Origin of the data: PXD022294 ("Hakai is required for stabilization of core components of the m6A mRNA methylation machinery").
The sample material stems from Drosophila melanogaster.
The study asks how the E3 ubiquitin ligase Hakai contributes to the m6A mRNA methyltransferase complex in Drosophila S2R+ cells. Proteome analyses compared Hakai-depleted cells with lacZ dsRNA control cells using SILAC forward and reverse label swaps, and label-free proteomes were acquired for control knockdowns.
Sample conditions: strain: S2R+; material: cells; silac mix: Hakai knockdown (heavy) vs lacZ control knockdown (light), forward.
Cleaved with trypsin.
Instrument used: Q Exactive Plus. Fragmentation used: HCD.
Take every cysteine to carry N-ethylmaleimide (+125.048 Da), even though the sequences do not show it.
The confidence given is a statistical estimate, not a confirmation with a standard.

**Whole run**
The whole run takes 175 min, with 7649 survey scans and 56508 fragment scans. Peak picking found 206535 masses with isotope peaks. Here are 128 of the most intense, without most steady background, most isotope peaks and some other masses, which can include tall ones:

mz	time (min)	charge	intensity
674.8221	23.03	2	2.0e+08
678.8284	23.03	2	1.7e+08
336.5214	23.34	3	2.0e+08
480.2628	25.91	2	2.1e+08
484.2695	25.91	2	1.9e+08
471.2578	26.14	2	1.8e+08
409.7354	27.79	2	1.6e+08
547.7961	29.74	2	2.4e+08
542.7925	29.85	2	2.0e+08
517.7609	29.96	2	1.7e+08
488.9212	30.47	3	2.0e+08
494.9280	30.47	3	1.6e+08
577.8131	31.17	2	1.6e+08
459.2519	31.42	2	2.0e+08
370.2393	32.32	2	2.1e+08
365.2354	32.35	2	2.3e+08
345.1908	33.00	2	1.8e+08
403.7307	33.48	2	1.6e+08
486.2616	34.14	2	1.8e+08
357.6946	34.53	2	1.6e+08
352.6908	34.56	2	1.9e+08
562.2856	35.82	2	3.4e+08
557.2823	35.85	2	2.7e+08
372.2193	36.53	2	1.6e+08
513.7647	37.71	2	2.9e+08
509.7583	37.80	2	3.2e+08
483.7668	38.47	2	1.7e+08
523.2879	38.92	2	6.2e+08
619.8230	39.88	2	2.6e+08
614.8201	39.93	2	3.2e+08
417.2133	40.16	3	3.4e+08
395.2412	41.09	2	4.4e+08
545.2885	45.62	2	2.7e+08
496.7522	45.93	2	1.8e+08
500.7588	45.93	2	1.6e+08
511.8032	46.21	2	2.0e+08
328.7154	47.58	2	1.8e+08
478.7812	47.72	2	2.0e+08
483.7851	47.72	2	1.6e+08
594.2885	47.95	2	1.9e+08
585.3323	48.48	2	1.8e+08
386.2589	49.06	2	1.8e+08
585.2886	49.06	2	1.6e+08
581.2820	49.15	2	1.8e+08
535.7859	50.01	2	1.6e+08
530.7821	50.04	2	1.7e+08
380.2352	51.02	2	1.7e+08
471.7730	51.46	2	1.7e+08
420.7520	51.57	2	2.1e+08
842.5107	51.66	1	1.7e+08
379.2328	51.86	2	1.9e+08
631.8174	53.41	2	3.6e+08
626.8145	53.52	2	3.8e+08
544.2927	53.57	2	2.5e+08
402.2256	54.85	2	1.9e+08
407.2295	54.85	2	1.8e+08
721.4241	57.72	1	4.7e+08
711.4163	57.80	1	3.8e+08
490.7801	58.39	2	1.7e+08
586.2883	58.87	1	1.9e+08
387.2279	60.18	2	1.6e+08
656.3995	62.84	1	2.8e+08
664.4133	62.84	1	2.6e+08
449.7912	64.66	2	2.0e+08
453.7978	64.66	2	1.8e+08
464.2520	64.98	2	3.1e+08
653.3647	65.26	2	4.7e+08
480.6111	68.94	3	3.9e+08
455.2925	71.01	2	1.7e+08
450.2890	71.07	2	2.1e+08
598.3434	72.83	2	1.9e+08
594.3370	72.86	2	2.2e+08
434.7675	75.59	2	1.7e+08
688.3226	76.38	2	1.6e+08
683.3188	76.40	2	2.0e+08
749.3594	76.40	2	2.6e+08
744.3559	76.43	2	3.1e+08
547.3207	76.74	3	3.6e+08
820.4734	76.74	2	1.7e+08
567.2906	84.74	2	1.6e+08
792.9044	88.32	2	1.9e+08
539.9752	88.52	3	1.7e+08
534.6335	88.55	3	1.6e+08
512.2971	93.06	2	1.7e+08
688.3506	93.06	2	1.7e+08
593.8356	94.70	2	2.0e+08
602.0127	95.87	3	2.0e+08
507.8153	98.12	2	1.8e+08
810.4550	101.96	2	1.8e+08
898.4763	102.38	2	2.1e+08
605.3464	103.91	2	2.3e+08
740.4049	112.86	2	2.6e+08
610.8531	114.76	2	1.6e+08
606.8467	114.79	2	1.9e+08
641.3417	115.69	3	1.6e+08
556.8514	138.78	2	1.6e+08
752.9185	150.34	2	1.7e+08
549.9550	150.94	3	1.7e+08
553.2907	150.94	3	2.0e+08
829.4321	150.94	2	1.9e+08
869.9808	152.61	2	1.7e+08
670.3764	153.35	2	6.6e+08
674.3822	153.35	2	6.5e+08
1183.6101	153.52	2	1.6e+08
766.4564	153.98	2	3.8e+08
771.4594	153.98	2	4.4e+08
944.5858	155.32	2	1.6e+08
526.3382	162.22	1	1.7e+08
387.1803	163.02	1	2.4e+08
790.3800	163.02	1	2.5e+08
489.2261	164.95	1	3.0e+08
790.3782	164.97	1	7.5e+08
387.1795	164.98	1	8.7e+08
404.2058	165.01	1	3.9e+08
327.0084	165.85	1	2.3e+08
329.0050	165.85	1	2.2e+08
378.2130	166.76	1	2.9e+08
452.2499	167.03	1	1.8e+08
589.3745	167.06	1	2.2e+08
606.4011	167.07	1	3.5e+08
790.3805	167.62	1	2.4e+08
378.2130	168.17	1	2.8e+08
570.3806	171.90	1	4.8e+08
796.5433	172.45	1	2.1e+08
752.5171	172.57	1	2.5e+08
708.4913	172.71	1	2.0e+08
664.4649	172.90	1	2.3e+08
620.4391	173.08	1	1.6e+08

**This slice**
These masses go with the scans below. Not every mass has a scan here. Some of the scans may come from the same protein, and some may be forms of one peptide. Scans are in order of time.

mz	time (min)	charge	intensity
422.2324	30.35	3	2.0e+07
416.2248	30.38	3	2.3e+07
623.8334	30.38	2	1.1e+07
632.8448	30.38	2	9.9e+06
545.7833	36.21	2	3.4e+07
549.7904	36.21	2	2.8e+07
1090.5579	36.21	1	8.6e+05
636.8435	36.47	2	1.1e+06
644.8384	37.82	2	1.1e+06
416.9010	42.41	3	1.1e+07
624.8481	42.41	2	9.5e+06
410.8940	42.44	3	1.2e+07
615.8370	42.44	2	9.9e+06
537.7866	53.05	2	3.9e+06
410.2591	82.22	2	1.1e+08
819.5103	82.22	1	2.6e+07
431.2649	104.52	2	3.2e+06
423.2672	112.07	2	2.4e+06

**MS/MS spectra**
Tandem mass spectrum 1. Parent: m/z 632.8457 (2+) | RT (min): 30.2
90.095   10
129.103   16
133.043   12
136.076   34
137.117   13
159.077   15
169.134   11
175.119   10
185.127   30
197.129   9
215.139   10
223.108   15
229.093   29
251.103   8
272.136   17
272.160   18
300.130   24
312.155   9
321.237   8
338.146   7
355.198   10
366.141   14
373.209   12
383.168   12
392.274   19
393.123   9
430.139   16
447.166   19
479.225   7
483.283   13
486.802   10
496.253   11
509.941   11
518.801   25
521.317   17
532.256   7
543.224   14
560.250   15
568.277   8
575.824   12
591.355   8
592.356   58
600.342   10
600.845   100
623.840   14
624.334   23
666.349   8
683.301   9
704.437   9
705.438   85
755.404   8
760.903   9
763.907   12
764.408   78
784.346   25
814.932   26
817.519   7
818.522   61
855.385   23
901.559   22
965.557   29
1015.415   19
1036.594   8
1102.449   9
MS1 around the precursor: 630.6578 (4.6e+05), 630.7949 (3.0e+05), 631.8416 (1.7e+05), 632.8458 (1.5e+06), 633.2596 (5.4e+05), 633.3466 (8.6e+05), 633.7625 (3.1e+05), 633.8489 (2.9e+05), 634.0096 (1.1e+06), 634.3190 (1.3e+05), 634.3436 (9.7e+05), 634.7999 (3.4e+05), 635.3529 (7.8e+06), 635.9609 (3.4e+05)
Top hit: GGNAM[Oxidation]IIAEAK[Label:13C(6)15N(2)]R[Label:13C(6)15N(4)] (99%)
From: T-complex protein 1 subunit epsilon (CCT5, Q7KKI0)
Marked peaks: y1 at 185.13 | y2 at 321.24 | y3 at 392.27 | y4 at 521.32 | y5 at 592.36 | y6 at 705.44 | y7 at 818.52 | y8 at 965.56 | y8(2+) at 483.28 | y9 at 1036.59 | y9(2+) at 518.80 | y10(2+) at 575.82 | b3 at 229.09 | b4 at 300.13 | b5 at 447.17 | b6 at 560.25 | y8-CH4SO at 901.56 | y9-CH4SO(2+) at 486.80 | b5-CH4SO at 383.17 | b5-NH3 at 430.14 | b6-CH4SO at 496.25 | b6-NH3 at 543.22 | a4 at 272.14 | a6 at 532.26 | precursor-CH4SO(2+) at 600.85 | precursor-H2O(2+) at 623.84 | precursor-NH3(2+) at 624.33

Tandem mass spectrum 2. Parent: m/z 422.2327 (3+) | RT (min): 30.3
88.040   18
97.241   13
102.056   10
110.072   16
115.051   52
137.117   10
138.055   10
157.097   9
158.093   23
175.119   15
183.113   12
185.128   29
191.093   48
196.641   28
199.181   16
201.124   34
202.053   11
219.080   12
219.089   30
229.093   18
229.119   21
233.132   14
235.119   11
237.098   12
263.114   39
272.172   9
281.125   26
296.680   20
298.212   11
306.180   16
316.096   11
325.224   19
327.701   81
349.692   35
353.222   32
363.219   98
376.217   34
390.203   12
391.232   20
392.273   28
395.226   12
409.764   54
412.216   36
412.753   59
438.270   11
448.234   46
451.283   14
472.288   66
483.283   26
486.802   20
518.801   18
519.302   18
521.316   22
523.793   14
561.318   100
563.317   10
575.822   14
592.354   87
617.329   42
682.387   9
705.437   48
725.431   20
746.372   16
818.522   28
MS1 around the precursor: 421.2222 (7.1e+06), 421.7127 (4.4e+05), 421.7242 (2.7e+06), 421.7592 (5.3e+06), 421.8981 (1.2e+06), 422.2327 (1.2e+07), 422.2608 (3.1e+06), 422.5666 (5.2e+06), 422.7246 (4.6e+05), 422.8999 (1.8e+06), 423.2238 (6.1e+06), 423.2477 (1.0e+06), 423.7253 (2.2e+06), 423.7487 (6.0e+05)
Same neutral mass as scan 1, in a different charge state and at about the same time. Shared peaks include scan 1's y3, y4, y5, y6, y7, y8(2+), y9(2+) and y10(2+).
Top hit: GGNAM[Oxidation]IIAEAK[Label:13C(6)15N(2)]R[Label:13C(6)15N(4)] (99%)
From: T-complex protein 1 subunit epsilon (CCT5, Q7KKI0)
Marked peaks: y1 at 185.13 | y3 at 392.27 | y3(2+) at 196.64 | y4 at 521.32 | y5 at 592.35 | y5(2+) at 296.68 | y6 at 705.44 | y6(2+) at 353.22 | y7 at 818.52 | y7(2+) at 409.76 | y8(2+) at 483.28 | y9(2+) at 518.80 | y10(2+) at 575.82 | b2 at 115.05 | b3 at 229.09 | y8-CH4SO(2+) at 451.28 | y9-CH4SO(2+) at 486.80 | internal IIA at 298.21 | E immonium at 102.06 | y9(2+) 13C at 519.30

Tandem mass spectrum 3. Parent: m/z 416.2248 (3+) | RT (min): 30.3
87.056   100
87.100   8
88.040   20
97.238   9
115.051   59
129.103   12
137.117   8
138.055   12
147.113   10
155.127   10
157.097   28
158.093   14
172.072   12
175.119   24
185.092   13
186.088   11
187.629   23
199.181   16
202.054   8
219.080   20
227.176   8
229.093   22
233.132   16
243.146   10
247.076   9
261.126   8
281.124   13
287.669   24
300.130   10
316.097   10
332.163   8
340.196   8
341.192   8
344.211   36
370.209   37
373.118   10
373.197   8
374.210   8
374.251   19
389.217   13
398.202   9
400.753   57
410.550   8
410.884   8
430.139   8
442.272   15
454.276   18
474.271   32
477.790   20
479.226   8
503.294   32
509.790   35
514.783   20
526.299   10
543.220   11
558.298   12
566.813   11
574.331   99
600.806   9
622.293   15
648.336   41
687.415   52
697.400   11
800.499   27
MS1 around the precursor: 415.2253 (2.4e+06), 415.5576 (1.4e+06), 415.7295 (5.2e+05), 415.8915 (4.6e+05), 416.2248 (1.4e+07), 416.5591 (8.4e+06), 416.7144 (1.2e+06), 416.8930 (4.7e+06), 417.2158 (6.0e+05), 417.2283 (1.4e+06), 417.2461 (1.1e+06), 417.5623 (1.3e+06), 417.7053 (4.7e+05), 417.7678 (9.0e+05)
Against scan 2, this peptide measures about 18.02 Da lighter. Shared peaks include scan 2's b2 and b3. Moved by the same mass, divided by the ion's charge: scan 2's y3 to 374.25, y3(2+) to 187.63, y4 to 503.29, y5 to 574.33, y5(2+) to 287.67.
Top hit: GGNAM[Oxidation]IIAEAKR (99%)
From: T-complex protein 1 subunit epsilon (CCT5, Q7KKI0)
Marked peaks: y1 at 175.12 | y3 at 374.25 | y3(2+) at 187.63 | y4 at 503.29 | y5 at 574.33 | y5(2+) at 287.67 | y6 at 687.42 | y6(2+) at 344.21 | y7 at 800.50 | y7(2+) at 400.75 | y8(2+) at 474.27 | y9(2+) at 509.79 | y9(3+) at 340.20 | y10(2+) at 566.81 | b2 at 115.05 | b3 at 229.09 | b4 at 300.13 | y1-NH3 at 158.09 | y4-H2O(2+) at 243.15 | y8-CH4SO(2+) at 442.27 | y9-CH4SO(2+) at 477.79 | y10-NH3(2+) at 558.30 | b5-NH3 at 430.14 | b6-NH3 at 543.22 | a2 at 87.06 | precursor-NH3(3+) at 410.55 | internal GN at 172.07 | internal NA at 186.09 | internal II-CO at 199.18 | internal AM[Oxidation] at 219.08 | internal II at 227.18 | internal M[Oxidation]I-CO at 233.13 | internal M[Oxidation]I at 261.13 | internal AM[Oxidation]I at 332.16 | internal M[Oxidation]II at 374.21 | precursor-NH3(3+) 13C at 410.88

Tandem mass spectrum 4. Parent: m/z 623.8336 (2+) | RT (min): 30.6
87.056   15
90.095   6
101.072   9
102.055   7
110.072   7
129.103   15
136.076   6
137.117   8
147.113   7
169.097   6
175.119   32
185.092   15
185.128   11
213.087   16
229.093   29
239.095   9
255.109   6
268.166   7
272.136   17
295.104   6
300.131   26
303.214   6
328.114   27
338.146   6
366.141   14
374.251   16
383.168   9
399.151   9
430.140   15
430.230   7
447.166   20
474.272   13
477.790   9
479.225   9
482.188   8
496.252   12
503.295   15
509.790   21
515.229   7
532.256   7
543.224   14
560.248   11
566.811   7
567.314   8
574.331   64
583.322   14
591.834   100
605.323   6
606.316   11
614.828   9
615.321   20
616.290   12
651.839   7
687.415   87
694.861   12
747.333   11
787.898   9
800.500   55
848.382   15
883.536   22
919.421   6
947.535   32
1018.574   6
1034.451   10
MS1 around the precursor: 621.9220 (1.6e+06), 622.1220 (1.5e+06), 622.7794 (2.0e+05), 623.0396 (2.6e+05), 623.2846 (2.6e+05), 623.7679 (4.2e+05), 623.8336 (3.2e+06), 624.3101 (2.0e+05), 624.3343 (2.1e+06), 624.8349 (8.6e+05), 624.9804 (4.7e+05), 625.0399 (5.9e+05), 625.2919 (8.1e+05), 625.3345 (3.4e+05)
The same neutral mass as scan 3, in a different charge state and at about the same time. Recurring here: scan 3's y3, y4, y5, y6, y7, y8(2+), y9(2+) and y10(2+).
Top hit: GGNAM[Oxidation]IIAEAKR (99%)
From: T-complex protein 1 subunit epsilon (CCT5, Q7KKI0)
Marked peaks: y1 at 175.12 | y2 at 303.21 | y3 at 374.25 | y4 at 503.30 | y5 at 574.33 | y6 at 687.42 | y7 at 800.50 | y8 at 947.54 | y8(2+) at 474.27 | y9 at 1018.57 | y9(2+) at 509.79 | y10(2+) at 566.81 | b3 at 229.09 | b4 at 300.13 | b5 at 447.17 | b6 at 560.25 | y8-CH4SO at 883.54 | y9-CH4SO(2+) at 477.79 | b5-CH4SO at 383.17 | b5-NH3 at 430.14 | b6-CH4SO at 496.25 | b6-NH3 at 543.22 | a2 at 87.06 | a4 at 272.14 | a6 at 532.26 | precursor-CH4SO(2+) at 591.83 | precursor-H2O(2+) at 614.83 | precursor-NH3(2+) at 615.32 | internal IA at 185.13 | E immonium at 102.06 | y10(2+) 13C at 567.31

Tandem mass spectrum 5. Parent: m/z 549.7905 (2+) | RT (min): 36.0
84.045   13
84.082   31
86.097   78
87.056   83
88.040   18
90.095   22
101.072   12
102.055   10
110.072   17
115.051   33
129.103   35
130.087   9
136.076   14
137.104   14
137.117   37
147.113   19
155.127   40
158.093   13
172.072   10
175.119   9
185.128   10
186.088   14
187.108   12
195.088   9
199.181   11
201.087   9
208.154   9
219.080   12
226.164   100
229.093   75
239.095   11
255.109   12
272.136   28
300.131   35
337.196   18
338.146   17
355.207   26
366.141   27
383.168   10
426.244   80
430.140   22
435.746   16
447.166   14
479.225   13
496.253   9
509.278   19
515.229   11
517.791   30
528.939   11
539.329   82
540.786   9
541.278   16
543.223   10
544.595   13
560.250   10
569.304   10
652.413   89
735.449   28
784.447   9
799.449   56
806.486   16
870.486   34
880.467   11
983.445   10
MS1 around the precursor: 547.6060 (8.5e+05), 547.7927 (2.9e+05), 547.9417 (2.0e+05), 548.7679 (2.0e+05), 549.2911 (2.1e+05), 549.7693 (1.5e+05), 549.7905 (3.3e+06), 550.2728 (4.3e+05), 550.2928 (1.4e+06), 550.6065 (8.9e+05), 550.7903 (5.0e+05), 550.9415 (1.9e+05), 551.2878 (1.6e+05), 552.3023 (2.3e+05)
Against scan 3, this peptide measures about 148.09 Da lighter. The peaks in common include that scan's b2, b3 and b4. Shifted by that mass: scan 3's y3 to 226.16 (y2 here), y4 to 355.21 (y3 here), y5 to 426.24 (y4 here), y6 to 539.33 (y5 here), y7 to 652.41 (y6 here).
Top hit: GGNAM[Oxidation]IIAEAK[Label:13C(6)15N(2)] (99%)
From: T-complex protein 1 subunit epsilon (CCT5, Q7KKI0)
Marked peaks: y1 at 155.13 | y2 at 226.16 | y3 at 355.21 | y4 at 426.24 | y5 at 539.33 | y6 at 652.41 | y7 at 799.45 | y8 at 870.49 | y8(2+) at 435.75 | b2 at 115.05 | b3 at 229.09 | b4 at 300.13 | b5 at 447.17 | b6 at 560.25 | y1-H2O at 137.12 | y2-H2O at 208.15 | y3-H2O at 337.20 | y7-CH4SO at 735.45 | y8-CH4SO at 806.49 | b5-CH4SO at 383.17 | b5-NH3 at 430.14 | b6-CH4SO at 496.25 | b6-NH3 at 543.22 | a2 at 87.06 | a4 at 272.14 | precursor-CH4SO(2+) at 517.79 | precursor-H2O(2+) at 540.79 | precursor-NH3(2+) at 541.28 | internal NA-CO at 158.09 | internal GN at 172.07 | internal IA at 185.13 | internal NA at 186.09 | internal AE at 201.09 | internal AM[Oxidation] at 219.08 | E-H2O immonium at 84.05 | L/I immonium at 86.10 | E immonium at 102.06

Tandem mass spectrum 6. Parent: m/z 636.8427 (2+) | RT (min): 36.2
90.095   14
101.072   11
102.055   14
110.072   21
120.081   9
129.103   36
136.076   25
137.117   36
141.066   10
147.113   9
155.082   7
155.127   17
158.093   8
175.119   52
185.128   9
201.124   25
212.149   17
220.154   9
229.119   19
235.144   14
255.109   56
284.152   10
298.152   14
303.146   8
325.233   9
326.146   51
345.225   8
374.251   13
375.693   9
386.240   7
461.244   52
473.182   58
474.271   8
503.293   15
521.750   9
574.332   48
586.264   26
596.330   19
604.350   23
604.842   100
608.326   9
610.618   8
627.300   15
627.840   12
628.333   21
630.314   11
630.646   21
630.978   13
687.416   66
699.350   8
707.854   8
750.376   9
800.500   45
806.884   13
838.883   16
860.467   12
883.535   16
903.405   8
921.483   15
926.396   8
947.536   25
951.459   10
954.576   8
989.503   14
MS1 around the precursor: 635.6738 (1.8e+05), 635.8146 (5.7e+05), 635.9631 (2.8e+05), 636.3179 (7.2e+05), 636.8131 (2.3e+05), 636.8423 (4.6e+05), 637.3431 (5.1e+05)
Relative to scan 4, this peptide measures about 26.02 Da heavier. Shared peaks include that scan's y1, y3, y4, y5, y6, y7, y8 and y8(2+). Moved by the same mass: scan 4's b3 to 255.11, b4 to 326.15, b5 to 473.18, b6 to 586.26.
Top hit: [Delta:H(2)C(2)]-GGNAM[Oxidation]IIAEAKR (90%)
From: T-complex protein 1 subunit epsilon (CCT5, Q7KKI0)
Marked peaks: y1 at 175.12 | y3 at 374.25 | y4 at 503.29 | y5 at 574.33 | y6 at 687.42 | y7 at 800.50 | y8 at 947.54 | y8(2+) at 474.27 | b2 at 141.07 | b3 at 255.11 | b4 at 326.15 | b5 at 473.18 | b6 at 586.26 | b7 at 699.35 | y1-NH3 at 158.09 | y8-CH4SO at 883.54 | y9-CH4SO at 954.58 | a4 at 298.15 | precursor-CH4SO(2+) at 604.84 | precursor-H2O(2+) at 627.84 | precursor-NH3(2+) at 628.33 | internal IA at 185.13 | E immonium at 102.06

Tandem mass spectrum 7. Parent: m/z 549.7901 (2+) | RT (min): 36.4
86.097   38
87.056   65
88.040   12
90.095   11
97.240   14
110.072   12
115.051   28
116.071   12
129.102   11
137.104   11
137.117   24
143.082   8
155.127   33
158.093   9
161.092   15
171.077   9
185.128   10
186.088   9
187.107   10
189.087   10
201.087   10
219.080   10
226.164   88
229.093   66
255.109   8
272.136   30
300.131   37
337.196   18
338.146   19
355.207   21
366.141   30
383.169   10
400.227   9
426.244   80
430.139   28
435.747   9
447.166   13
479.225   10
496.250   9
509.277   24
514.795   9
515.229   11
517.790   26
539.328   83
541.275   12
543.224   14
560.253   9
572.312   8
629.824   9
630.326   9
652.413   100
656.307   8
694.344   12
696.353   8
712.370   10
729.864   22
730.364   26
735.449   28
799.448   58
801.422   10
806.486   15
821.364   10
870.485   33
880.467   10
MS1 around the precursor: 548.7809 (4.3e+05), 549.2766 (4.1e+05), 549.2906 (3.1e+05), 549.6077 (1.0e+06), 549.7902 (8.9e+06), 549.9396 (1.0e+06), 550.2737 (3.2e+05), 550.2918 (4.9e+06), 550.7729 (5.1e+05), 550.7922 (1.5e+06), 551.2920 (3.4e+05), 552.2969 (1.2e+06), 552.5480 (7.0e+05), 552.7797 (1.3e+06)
Same precursor as scan 5 and at about the same time. Recurring here: scan 5's y2, y3, y4, y5, y6, y7, y8 and y8(2+).
Top hit: GGNAM[Oxidation]IIAEAK[Label:13C(6)15N(2)] (99%)
From: T-complex protein 1 subunit epsilon (CCT5, Q7KKI0)
Marked peaks: y1 at 155.13 | y2 at 226.16 | y3 at 355.21 | y4 at 426.24 | y5 at 539.33 | y6 at 652.41 | y7 at 799.45 | y7(2+) at 400.23 | y8 at 870.49 | y8(2+) at 435.75 | b2 at 115.05 | b3 at 229.09 | b4 at 300.13 | b5 at 447.17 | b6 at 560.25 | y1-H2O at 137.12 | y3-H2O at 337.20 | y7-CH4SO at 735.45 | y8-CH4SO at 806.49 | b5-CH4SO at 383.17 | b5-NH3 at 430.14 | b6-CH4SO at 496.25 | b6-NH3 at 543.22 | b7-NH3 at 656.31 | a2 at 87.06 | a4 at 272.14 | precursor-CH4SO(2+) at 517.79 | precursor-NH3(2+) at 541.28 | internal NA-CO at 158.09 | internal IA at 185.13 | internal NA at 186.09 | internal AE at 201.09 | internal AM[Oxidation] at 219.08 | L/I immonium at 86.10

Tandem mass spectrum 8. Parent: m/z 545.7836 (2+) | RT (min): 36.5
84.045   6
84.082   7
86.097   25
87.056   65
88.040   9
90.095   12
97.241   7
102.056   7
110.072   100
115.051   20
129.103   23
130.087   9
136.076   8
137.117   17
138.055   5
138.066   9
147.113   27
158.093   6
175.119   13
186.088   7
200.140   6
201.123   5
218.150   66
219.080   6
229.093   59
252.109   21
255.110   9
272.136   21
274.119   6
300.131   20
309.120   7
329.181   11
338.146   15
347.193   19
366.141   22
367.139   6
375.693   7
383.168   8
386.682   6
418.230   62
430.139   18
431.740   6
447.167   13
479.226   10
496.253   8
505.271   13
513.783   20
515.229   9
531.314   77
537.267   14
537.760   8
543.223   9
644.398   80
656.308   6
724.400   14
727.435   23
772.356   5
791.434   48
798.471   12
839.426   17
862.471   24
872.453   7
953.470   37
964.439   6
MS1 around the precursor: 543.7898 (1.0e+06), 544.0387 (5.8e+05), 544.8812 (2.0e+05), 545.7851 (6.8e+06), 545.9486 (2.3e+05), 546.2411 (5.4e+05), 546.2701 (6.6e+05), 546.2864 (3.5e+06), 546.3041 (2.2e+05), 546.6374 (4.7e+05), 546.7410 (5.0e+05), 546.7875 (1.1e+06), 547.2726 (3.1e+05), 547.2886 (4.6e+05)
Relative to scan 7, this peptide measures about 8.01 Da lighter. Recurring here: scan 7's b2, b3, b4 and b5. Shifted by that mass: that scan's y1 to 147.11, y2 to 218.15, y3 to 347.19, y4 to 418.23, y5 to 531.31.
Top hit: GGNAM[Oxidation]IIAEAK (99%)
From: T-complex protein 1 subunit epsilon (CCT5, Q7KKI0)
Marked peaks: y1 at 147.11 | y2 at 218.15 | y3 at 347.19 | y4 at 418.23 | y5 at 531.31 | y6 at 644.40 | y7 at 791.43 | y8 at 862.47 | y8(2+) at 431.74 | b2 at 115.05 | b3 at 229.09 | b4 at 300.13 | b5 at 447.17 | y1-H2O at 129.10 | y1-NH3 at 130.09 | y2-H2O at 200.14 | y2-NH3 at 201.12 | y3-H2O at 329.18 | y7-CH4SO at 727.44 | y8-CH4SO at 798.47 | b5-CH4SO at 383.17 | b5-NH3 at 430.14 | b6-CH4SO at 496.25 | b6-NH3 at 543.22 | b7-NH3 at 656.31 | a2 at 87.06 | a4 at 272.14 | precursor-CH4SO(2+) at 513.78 | precursor-NH3(2+) at 537.27 | internal NA-CO at 158.09 | internal NA at 186.09 | internal AM[Oxidation] at 219.08 | E-H2O immonium at 84.05 | K-NH3 immonium at 84.08 | L/I immonium at 86.10 | E immonium at 102.06
Likely co-fragmented peptide: HNDYSLSVR, charge 2, m/z 545.77; its peaks: y1 at 175.12 | b2 at 252.11 | b3 at 367.14 | y6 at 724.40 | y7 at 839.43 | y8 at 953.47

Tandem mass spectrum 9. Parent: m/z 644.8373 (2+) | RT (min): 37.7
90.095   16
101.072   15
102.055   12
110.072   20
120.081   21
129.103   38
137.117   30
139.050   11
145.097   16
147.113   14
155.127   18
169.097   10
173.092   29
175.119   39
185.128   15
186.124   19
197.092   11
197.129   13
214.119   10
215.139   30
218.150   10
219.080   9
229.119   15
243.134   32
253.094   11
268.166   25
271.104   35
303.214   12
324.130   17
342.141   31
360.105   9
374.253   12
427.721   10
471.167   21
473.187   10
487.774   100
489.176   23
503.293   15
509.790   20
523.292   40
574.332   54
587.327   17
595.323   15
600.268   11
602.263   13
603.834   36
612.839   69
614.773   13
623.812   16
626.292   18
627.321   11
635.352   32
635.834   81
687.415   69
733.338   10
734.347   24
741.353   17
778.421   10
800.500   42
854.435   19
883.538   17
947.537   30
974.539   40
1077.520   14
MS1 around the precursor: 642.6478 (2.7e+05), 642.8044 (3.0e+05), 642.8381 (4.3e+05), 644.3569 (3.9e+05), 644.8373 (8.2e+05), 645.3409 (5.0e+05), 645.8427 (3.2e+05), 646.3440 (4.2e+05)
Against scan 4, the neutral mass is about 42.01 Da heavier. The peaks in common include scan 4's y2, y3, y4, y5, y6, y7, y8 and y9(2+). Moved by the same mass: scan 4's b3 to 271.10, b4 to 342.14, b5 to 489.18, b6 to 602.26.
Top hit: [Acetyl]-GGNAM[Oxidation]IIAEAKR (80%)
From: T-complex protein 1 subunit epsilon (CCT5, Q7KKI0), if the peptide is right
Marked peaks: y1 at 175.12 | y2 at 303.21 | y3 at 374.25 | y4 at 503.29 | y5 at 574.33 | y6 at 687.42 | y7 at 800.50 | y8 at 947.54 | y9(2+) at 509.79 | y11(2+) at 595.32 | b3 at 271.10 | b4 at 342.14 | b5 at 489.18 | b6 at 602.26 | y8-CH4SO at 883.54 | b2-H2O at 139.05 | b3-H2O at 253.09 | b4-H2O at 324.13 | b5-H2O at 471.17 | precursor-CH4SO(2+) at 612.84 | precursor-H2O(2+) at 635.83 | E immonium at 102.06

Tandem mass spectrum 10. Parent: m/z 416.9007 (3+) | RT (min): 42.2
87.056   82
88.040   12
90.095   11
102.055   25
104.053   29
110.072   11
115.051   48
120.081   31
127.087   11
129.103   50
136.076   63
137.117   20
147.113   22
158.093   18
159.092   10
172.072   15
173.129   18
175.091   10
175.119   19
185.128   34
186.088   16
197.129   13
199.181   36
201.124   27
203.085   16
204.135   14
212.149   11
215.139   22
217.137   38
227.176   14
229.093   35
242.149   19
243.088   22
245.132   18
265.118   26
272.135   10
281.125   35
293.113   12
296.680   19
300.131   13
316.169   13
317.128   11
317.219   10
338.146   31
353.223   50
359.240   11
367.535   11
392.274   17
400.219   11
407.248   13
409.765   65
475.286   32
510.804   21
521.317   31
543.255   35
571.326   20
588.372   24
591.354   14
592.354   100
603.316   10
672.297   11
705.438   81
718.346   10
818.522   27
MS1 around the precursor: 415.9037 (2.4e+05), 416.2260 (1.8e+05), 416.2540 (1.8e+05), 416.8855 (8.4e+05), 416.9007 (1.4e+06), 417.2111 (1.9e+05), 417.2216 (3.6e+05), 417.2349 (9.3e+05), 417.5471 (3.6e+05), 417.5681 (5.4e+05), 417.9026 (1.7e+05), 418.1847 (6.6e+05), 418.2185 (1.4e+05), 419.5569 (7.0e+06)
Compared with scan 2, this peptide measures about 16.00 Da lighter. Shared peaks include that scan's y3, y4, y5, y5(2+), y6, y6(2+), y7 and y7(2+). Moved by the same mass, divided by the ion's charge: that scan's y8(2+) to 475.29, y9(2+) to 510.80.
Top hit: GGNAMIIAEAK[Label:13C(6)15N(2)]R[Label:13C(6)15N(4)] (99%)
From: T-complex protein 1 subunit epsilon (CCT5, Q7KKI0)
Marked peaks: y1 at 185.13 | y3 at 392.27 | y4 at 521.32 | y5 at 592.35 | y5(2+) at 296.68 | y6 at 705.44 | y6(2+) at 353.22 | y7 at 818.52 | y7(2+) at 409.77 | y8(2+) at 475.29 | y9(2+) at 510.80 | b2 at 115.05 | b3 at 229.09 | b4 at 300.13 | a2 at 87.06 | a4 at 272.14 | internal NA-CO at 158.09 | internal GN at 172.07 | internal AM-CO at 175.09 | internal NA at 186.09 | internal II-CO at 199.18 | internal AM at 203.09 | internal MI-CO at 217.14 | internal II at 227.18 | internal MI at 245.13 | internal AMI at 316.17 | internal NAM at 317.13 | E immonium at 102.06 | M immonium at 104.05

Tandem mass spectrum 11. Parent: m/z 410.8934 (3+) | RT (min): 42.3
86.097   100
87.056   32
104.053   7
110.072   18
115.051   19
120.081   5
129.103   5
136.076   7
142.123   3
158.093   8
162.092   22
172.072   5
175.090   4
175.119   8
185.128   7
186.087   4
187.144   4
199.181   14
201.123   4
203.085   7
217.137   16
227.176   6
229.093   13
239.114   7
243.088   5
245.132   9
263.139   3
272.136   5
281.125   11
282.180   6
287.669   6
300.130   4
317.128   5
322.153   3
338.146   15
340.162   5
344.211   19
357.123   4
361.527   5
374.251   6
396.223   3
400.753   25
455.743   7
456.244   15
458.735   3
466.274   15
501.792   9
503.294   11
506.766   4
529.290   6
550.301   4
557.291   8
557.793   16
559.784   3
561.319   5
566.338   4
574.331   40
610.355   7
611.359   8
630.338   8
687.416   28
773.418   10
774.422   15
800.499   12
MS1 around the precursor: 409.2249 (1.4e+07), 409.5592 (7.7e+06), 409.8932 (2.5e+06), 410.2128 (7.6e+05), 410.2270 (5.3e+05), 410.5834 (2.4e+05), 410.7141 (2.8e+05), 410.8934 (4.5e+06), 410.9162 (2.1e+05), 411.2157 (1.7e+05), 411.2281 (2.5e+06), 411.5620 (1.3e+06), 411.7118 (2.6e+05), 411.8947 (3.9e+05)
Compared with scan 3, the neutral mass is about 15.99 Da lighter. Shared peaks include scan 3's y3, y4, y5, y5(2+), y6, y6(2+), y7 and y7(2+). Shifted by that mass, divided by the ion's charge: scan 3's y8(2+) to 466.27, y9(2+) to 501.79.
Top hit: GGNAMIIAEAKR (99%)
From: T-complex protein 1 subunit epsilon (CCT5, Q7KKI0)
Marked peaks: y1 at 175.12 | y3 at 374.25 | y4 at 503.29 | y5 at 574.33 | y5(2+) at 287.67 | y6 at 687.42 | y6(2+) at 344.21 | y7 at 800.50 | y7(2+) at 400.75 | y8(2+) at 466.27 | y9(2+) at 501.79 | b2 at 115.05 | b3 at 229.09 | b4 at 300.13 | y1-NH3 at 158.09 | y10-NH3(2+) at 550.30 | a2 at 87.06 | a4 at 272.14 | internal GN at 172.07 | internal AM-CO at 175.09 | internal IA at 185.13 | internal NA at 186.09 | internal II-CO at 199.18 | internal AM at 203.09 | internal MI-CO at 217.14 | internal II at 227.18 | internal MI at 245.13 | internal NAM at 317.13 | L/I immonium at 86.10 | M immonium at 104.05

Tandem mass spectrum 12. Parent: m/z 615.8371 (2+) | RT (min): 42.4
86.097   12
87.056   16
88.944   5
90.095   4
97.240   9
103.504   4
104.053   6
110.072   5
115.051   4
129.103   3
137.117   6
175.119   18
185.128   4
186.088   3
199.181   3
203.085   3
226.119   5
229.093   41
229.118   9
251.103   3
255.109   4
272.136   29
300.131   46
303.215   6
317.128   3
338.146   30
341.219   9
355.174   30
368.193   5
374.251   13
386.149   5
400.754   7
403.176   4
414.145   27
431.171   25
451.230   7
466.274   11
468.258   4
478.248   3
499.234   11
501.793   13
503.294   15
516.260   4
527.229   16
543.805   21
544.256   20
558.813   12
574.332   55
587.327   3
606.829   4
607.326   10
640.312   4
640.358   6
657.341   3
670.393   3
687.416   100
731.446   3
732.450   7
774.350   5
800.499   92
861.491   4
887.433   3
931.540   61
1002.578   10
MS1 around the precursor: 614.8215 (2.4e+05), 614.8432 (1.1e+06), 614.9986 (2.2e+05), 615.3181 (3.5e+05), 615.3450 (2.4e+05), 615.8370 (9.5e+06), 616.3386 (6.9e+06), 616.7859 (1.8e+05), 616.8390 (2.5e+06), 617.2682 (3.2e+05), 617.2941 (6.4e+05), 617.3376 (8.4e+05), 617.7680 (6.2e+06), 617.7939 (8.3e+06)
The same neutral mass as scan 11, at another charge and at about the same time. Shared peaks include scan 11's y3, y4, y5, y6, y7, y7(2+), y8(2+) and y9(2+).
Top hit: GGNAMIIAEAKR (99%)
From: T-complex protein 1 subunit epsilon (CCT5, Q7KKI0)
Marked peaks: y1 at 175.12 | y2 at 303.22 | y3 at 374.25 | y4 at 503.29 | y5 at 574.33 | y6 at 687.42 | y7 at 800.50 | y7(2+) at 400.75 | y8 at 931.54 | y8(2+) at 466.27 | y9 at 1002.58 | y9(2+) at 501.79 | y10(2+) at 558.81 | y11(2+) at 587.33 | b2 at 115.05 | b3 at 229.09 | b4 at 300.13 | b5 at 431.17 | b6 at 544.26 | b7 at 657.34 | y6-NH3 at 670.39 | b5-NH3 at 414.15 | b6-NH3 at 527.23 | b7-NH3 at 640.31 | a2 at 87.06 | a4 at 272.14 | a5 at 403.18 | a6 at 516.26 | precursor-H2O(2+) at 606.83 | precursor-NH3(2+) at 607.33 | internal IA at 185.13 | internal NA at 186.09 | internal AM at 203.09 | internal NAM at 317.13 | L/I immonium at 86.10 | M immonium at 104.05

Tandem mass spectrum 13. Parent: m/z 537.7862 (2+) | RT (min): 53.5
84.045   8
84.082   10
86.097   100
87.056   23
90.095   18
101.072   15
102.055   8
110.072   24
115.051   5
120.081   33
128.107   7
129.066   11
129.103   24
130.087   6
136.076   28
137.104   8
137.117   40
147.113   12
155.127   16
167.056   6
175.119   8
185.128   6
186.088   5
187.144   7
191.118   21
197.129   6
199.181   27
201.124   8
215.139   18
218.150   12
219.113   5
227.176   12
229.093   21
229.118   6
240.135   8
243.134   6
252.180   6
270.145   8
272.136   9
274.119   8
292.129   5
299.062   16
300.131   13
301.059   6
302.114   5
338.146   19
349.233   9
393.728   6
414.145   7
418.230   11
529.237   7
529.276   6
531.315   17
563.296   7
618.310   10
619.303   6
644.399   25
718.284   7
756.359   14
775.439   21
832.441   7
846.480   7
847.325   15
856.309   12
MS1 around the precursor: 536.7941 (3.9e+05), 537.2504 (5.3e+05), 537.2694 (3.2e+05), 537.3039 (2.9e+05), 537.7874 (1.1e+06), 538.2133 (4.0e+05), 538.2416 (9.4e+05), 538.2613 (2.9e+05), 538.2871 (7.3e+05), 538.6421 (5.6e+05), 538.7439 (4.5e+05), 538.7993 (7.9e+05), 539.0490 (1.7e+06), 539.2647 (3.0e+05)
Compared with scan 8, the neutral mass is about 15.99 Da lighter. Recurring here: scan 8's b2, b3, b4, y1, y2, y4, y5 and y6. Shifted by that mass: that scan's y7 to 775.44, y8 to 846.48.
Top hit: GGNAMIIAEAK (99%)
From: T-complex protein 1 subunit epsilon (CCT5, Q7KKI0)
Marked peaks: y1 at 147.11 | y2 at 218.15 | y4 at 418.23 | y5 at 531.32 | y6 at 644.40 | y7 at 775.44 | y8 at 846.48 | b2 at 115.05 | b3 at 229.09 | b4 at 300.13 | y1-H2O at 129.10 | y1-NH3 at 130.09 | y2-NH3 at 201.12 | b5-NH3 at 414.15 | a2 at 87.06 | a4 at 272.14 | precursor-NH3(2+) at 529.28 | E-H2O immonium at 84.05 | K-NH3 immonium at 84.08 | L/I immonium at 86.10 | E immonium at 102.06

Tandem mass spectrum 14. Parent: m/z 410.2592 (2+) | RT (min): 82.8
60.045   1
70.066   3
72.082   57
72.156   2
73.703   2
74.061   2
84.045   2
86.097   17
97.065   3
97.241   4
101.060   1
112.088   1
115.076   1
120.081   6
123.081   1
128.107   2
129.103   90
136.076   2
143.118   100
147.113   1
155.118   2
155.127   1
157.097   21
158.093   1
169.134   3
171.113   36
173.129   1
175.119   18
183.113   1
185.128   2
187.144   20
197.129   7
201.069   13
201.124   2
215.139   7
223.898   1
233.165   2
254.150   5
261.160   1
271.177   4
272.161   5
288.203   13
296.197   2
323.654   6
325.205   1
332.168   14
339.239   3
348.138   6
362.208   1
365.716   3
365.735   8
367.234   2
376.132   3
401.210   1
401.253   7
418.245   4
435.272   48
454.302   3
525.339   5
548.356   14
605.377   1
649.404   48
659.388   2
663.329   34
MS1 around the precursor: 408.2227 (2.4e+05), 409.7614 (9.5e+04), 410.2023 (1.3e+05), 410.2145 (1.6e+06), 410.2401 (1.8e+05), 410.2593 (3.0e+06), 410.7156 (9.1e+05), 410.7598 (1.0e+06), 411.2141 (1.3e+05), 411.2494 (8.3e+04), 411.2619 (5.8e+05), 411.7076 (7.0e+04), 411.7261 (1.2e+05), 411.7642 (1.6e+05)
Top hit: AVTIFLR (98%)
From: T-complex protein 1 subunit epsilon (CCT5, Q7KKI0)
Marked peaks: y1 at 175.12 | y2 at 288.20 | y3 at 435.27 | y4 at 548.36 | y5 at 649.40 | y5(2+) at 325.21 | b2 at 171.11 | b3 at 272.16 | y1-NH3 at 158.09 | y2-NH3 at 271.18 | y3-NH3 at 418.25 | y6-H2O(2+) at 365.74 | b3-H2O at 254.15 | b4-H2O at 367.23 | a2 at 143.12 | precursor-H2O(2+) at 401.25 | internal VT-CO at 173.13 | internal VT-H2O at 183.11 | internal TI-CO at 187.14 | internal TI-H2O at 197.13 | internal VT at 201.12 | internal TI at 215.14 | internal IF-CO at 233.17 | internal IF at 261.16 | internal TIF at 362.21 | V immonium at 72.08 | T immonium at 74.06 | L/I immonium at 86.10 | R-NH3 immonium at 112.09 | F immonium at 120.08

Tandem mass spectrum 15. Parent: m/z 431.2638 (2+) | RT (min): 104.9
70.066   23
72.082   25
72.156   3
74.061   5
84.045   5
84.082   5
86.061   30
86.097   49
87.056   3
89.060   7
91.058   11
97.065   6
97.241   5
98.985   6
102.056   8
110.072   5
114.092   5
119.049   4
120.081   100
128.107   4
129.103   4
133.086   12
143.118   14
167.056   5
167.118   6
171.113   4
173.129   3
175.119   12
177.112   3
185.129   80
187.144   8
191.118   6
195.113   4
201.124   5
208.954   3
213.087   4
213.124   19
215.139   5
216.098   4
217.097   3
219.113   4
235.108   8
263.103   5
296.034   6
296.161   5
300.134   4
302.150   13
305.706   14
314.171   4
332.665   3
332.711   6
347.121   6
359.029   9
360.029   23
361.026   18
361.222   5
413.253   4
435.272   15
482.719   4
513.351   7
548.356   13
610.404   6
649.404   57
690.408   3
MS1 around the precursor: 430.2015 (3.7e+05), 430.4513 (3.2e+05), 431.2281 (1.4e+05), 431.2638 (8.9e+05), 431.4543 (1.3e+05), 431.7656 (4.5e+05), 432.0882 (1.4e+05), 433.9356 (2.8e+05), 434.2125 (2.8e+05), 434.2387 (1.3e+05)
Compared with scan 14, the neutral mass is about 42.01 Da heavier. The peaks in common include scan 14's y1, y3, y4 and y5. Moved by the same mass: that scan's b2 to 213.12, b3 to 314.17.
Top hit: [Acetyl]-AVTIFLR (75%)
From: T-complex protein 1 subunit epsilon (CCT5, Q7KKI0), if the peptide is right
Marked peaks: y1 at 175.12 | y3 at 435.27 | y4 at 548.36 | y5 at 649.40 | b2 at 213.12 | b3 at 314.17 | b2-H2O at 195.11 | b3-H2O at 296.16 | a1 at 86.06 | a2 at 185.13 | internal VT-CO at 173.13 | internal TI-CO at 187.14 | internal VT at 201.12 | internal TI at 215.14 | V immonium at 72.08 | T immonium at 74.06 | L/I immonium at 86.10 | F immonium at 120.08

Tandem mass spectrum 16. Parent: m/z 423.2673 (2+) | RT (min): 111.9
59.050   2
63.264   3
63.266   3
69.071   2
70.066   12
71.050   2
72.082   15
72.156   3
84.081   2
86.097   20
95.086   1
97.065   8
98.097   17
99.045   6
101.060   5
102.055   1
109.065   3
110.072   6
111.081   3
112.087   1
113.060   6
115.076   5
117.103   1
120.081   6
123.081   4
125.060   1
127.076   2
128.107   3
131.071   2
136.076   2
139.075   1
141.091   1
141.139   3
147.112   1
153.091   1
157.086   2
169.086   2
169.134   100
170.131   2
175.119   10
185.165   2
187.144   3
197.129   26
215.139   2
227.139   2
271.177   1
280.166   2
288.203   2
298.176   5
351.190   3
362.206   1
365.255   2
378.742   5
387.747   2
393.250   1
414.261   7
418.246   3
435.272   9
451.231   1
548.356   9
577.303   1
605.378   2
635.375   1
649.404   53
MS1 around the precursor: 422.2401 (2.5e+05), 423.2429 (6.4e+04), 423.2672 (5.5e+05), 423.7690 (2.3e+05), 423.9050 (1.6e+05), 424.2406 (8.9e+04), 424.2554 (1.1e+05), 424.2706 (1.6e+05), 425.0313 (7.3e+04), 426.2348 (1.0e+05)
Relative to scan 14, this peptide measures about 26.02 Da heavier. Recurring here: that scan's y1, y2, y3, y4 and y5. Moved by the same mass: scan 14's b2 to 197.13, b3 to 298.18.
Top hit: [Delta:H(2)C(2)]-AVTIFLR (75%)
From: T-complex protein 1 subunit epsilon (CCT5, Q7KKI0), if the peptide is right
Marked peaks: y1 at 175.12 | y2 at 288.20 | y3 at 435.27 | y4 at 548.36 | y5 at 649.40 | b2 at 197.13 | b3 at 298.18 | y2-NH3 at 271.18 | y3-NH3 at 418.25 | b3-H2O at 280.17 | b4-H2O at 393.25 | a1 at 70.07 | a2 at 169.13 | precursor-H2O(2+) at 414.26 | internal TI-CO at 187.14 | internal TI at 215.14 | internal TIF at 362.21 | V immonium at 72.08 | L/I immonium at 86.10 | R-NH3 immonium at 112.09 | F immonium at 120.08

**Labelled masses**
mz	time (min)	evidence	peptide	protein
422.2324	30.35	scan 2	GGNAM[Oxidation]IIAEAK[Label:13C(6)15N(2)]R[Label:13C(6)15N(4)]	CCT5
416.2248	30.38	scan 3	GGNAM[Oxidation]IIAEAKR	CCT5
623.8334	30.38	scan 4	GGNAM[Oxidation]IIAEAKR	CCT5
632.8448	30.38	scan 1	GGNAM[Oxidation]IIAEAK[Label:13C(6)15N(2)]R[Label:13C(6)15N(4)]	CCT5
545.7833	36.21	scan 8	GGNAM[Oxidation]IIAEAK	CCT5
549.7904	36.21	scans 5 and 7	GGNAM[Oxidation]IIAEAK[Label:13C(6)15N(2)]	CCT5
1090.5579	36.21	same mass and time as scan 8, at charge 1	GGNAM[Oxidation]IIAEAK	CCT5
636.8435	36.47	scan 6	[Delta:H(2)C(2)]-GGNAM[Oxidation]IIAEAKR	CCT5
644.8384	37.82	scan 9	[Acetyl]-GGNAM[Oxidation]IIAEAKR (uncertain)	CCT5, if the peptide is right
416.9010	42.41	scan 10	GGNAMIIAEAK[Label:13C(6)15N(2)]R[Label:13C(6)15N(4)]	CCT5
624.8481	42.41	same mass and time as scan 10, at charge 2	GGNAMIIAEAK[Label:13C(6)15N(2)]R[Label:13C(6)15N(4)]	CCT5
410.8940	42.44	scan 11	GGNAMIIAEAKR	CCT5
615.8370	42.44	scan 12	GGNAMIIAEAKR	CCT5
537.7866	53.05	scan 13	GGNAMIIAEAK	CCT5
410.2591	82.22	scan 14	AVTIFLR	CCT5
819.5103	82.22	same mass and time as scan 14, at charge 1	AVTIFLR	CCT5
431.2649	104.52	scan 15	[Acetyl]-AVTIFLR (uncertain)	CCT5, if the peptide is right
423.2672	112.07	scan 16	[Delta:H(2)C(2)]-AVTIFLR (uncertain)	CCT5, if the peptide is right

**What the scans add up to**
- Scans 1, 2, 3, 4, 5, 6, 7, 8, 10, 11, 12, 13 and 14: 3 peptides of T-complex protein 1 subunit epsilon (CCT5, Q7KKI0). These scans cover residues 383-401 of its 542 residues. Scans 9, 15 and 16 may belong here too.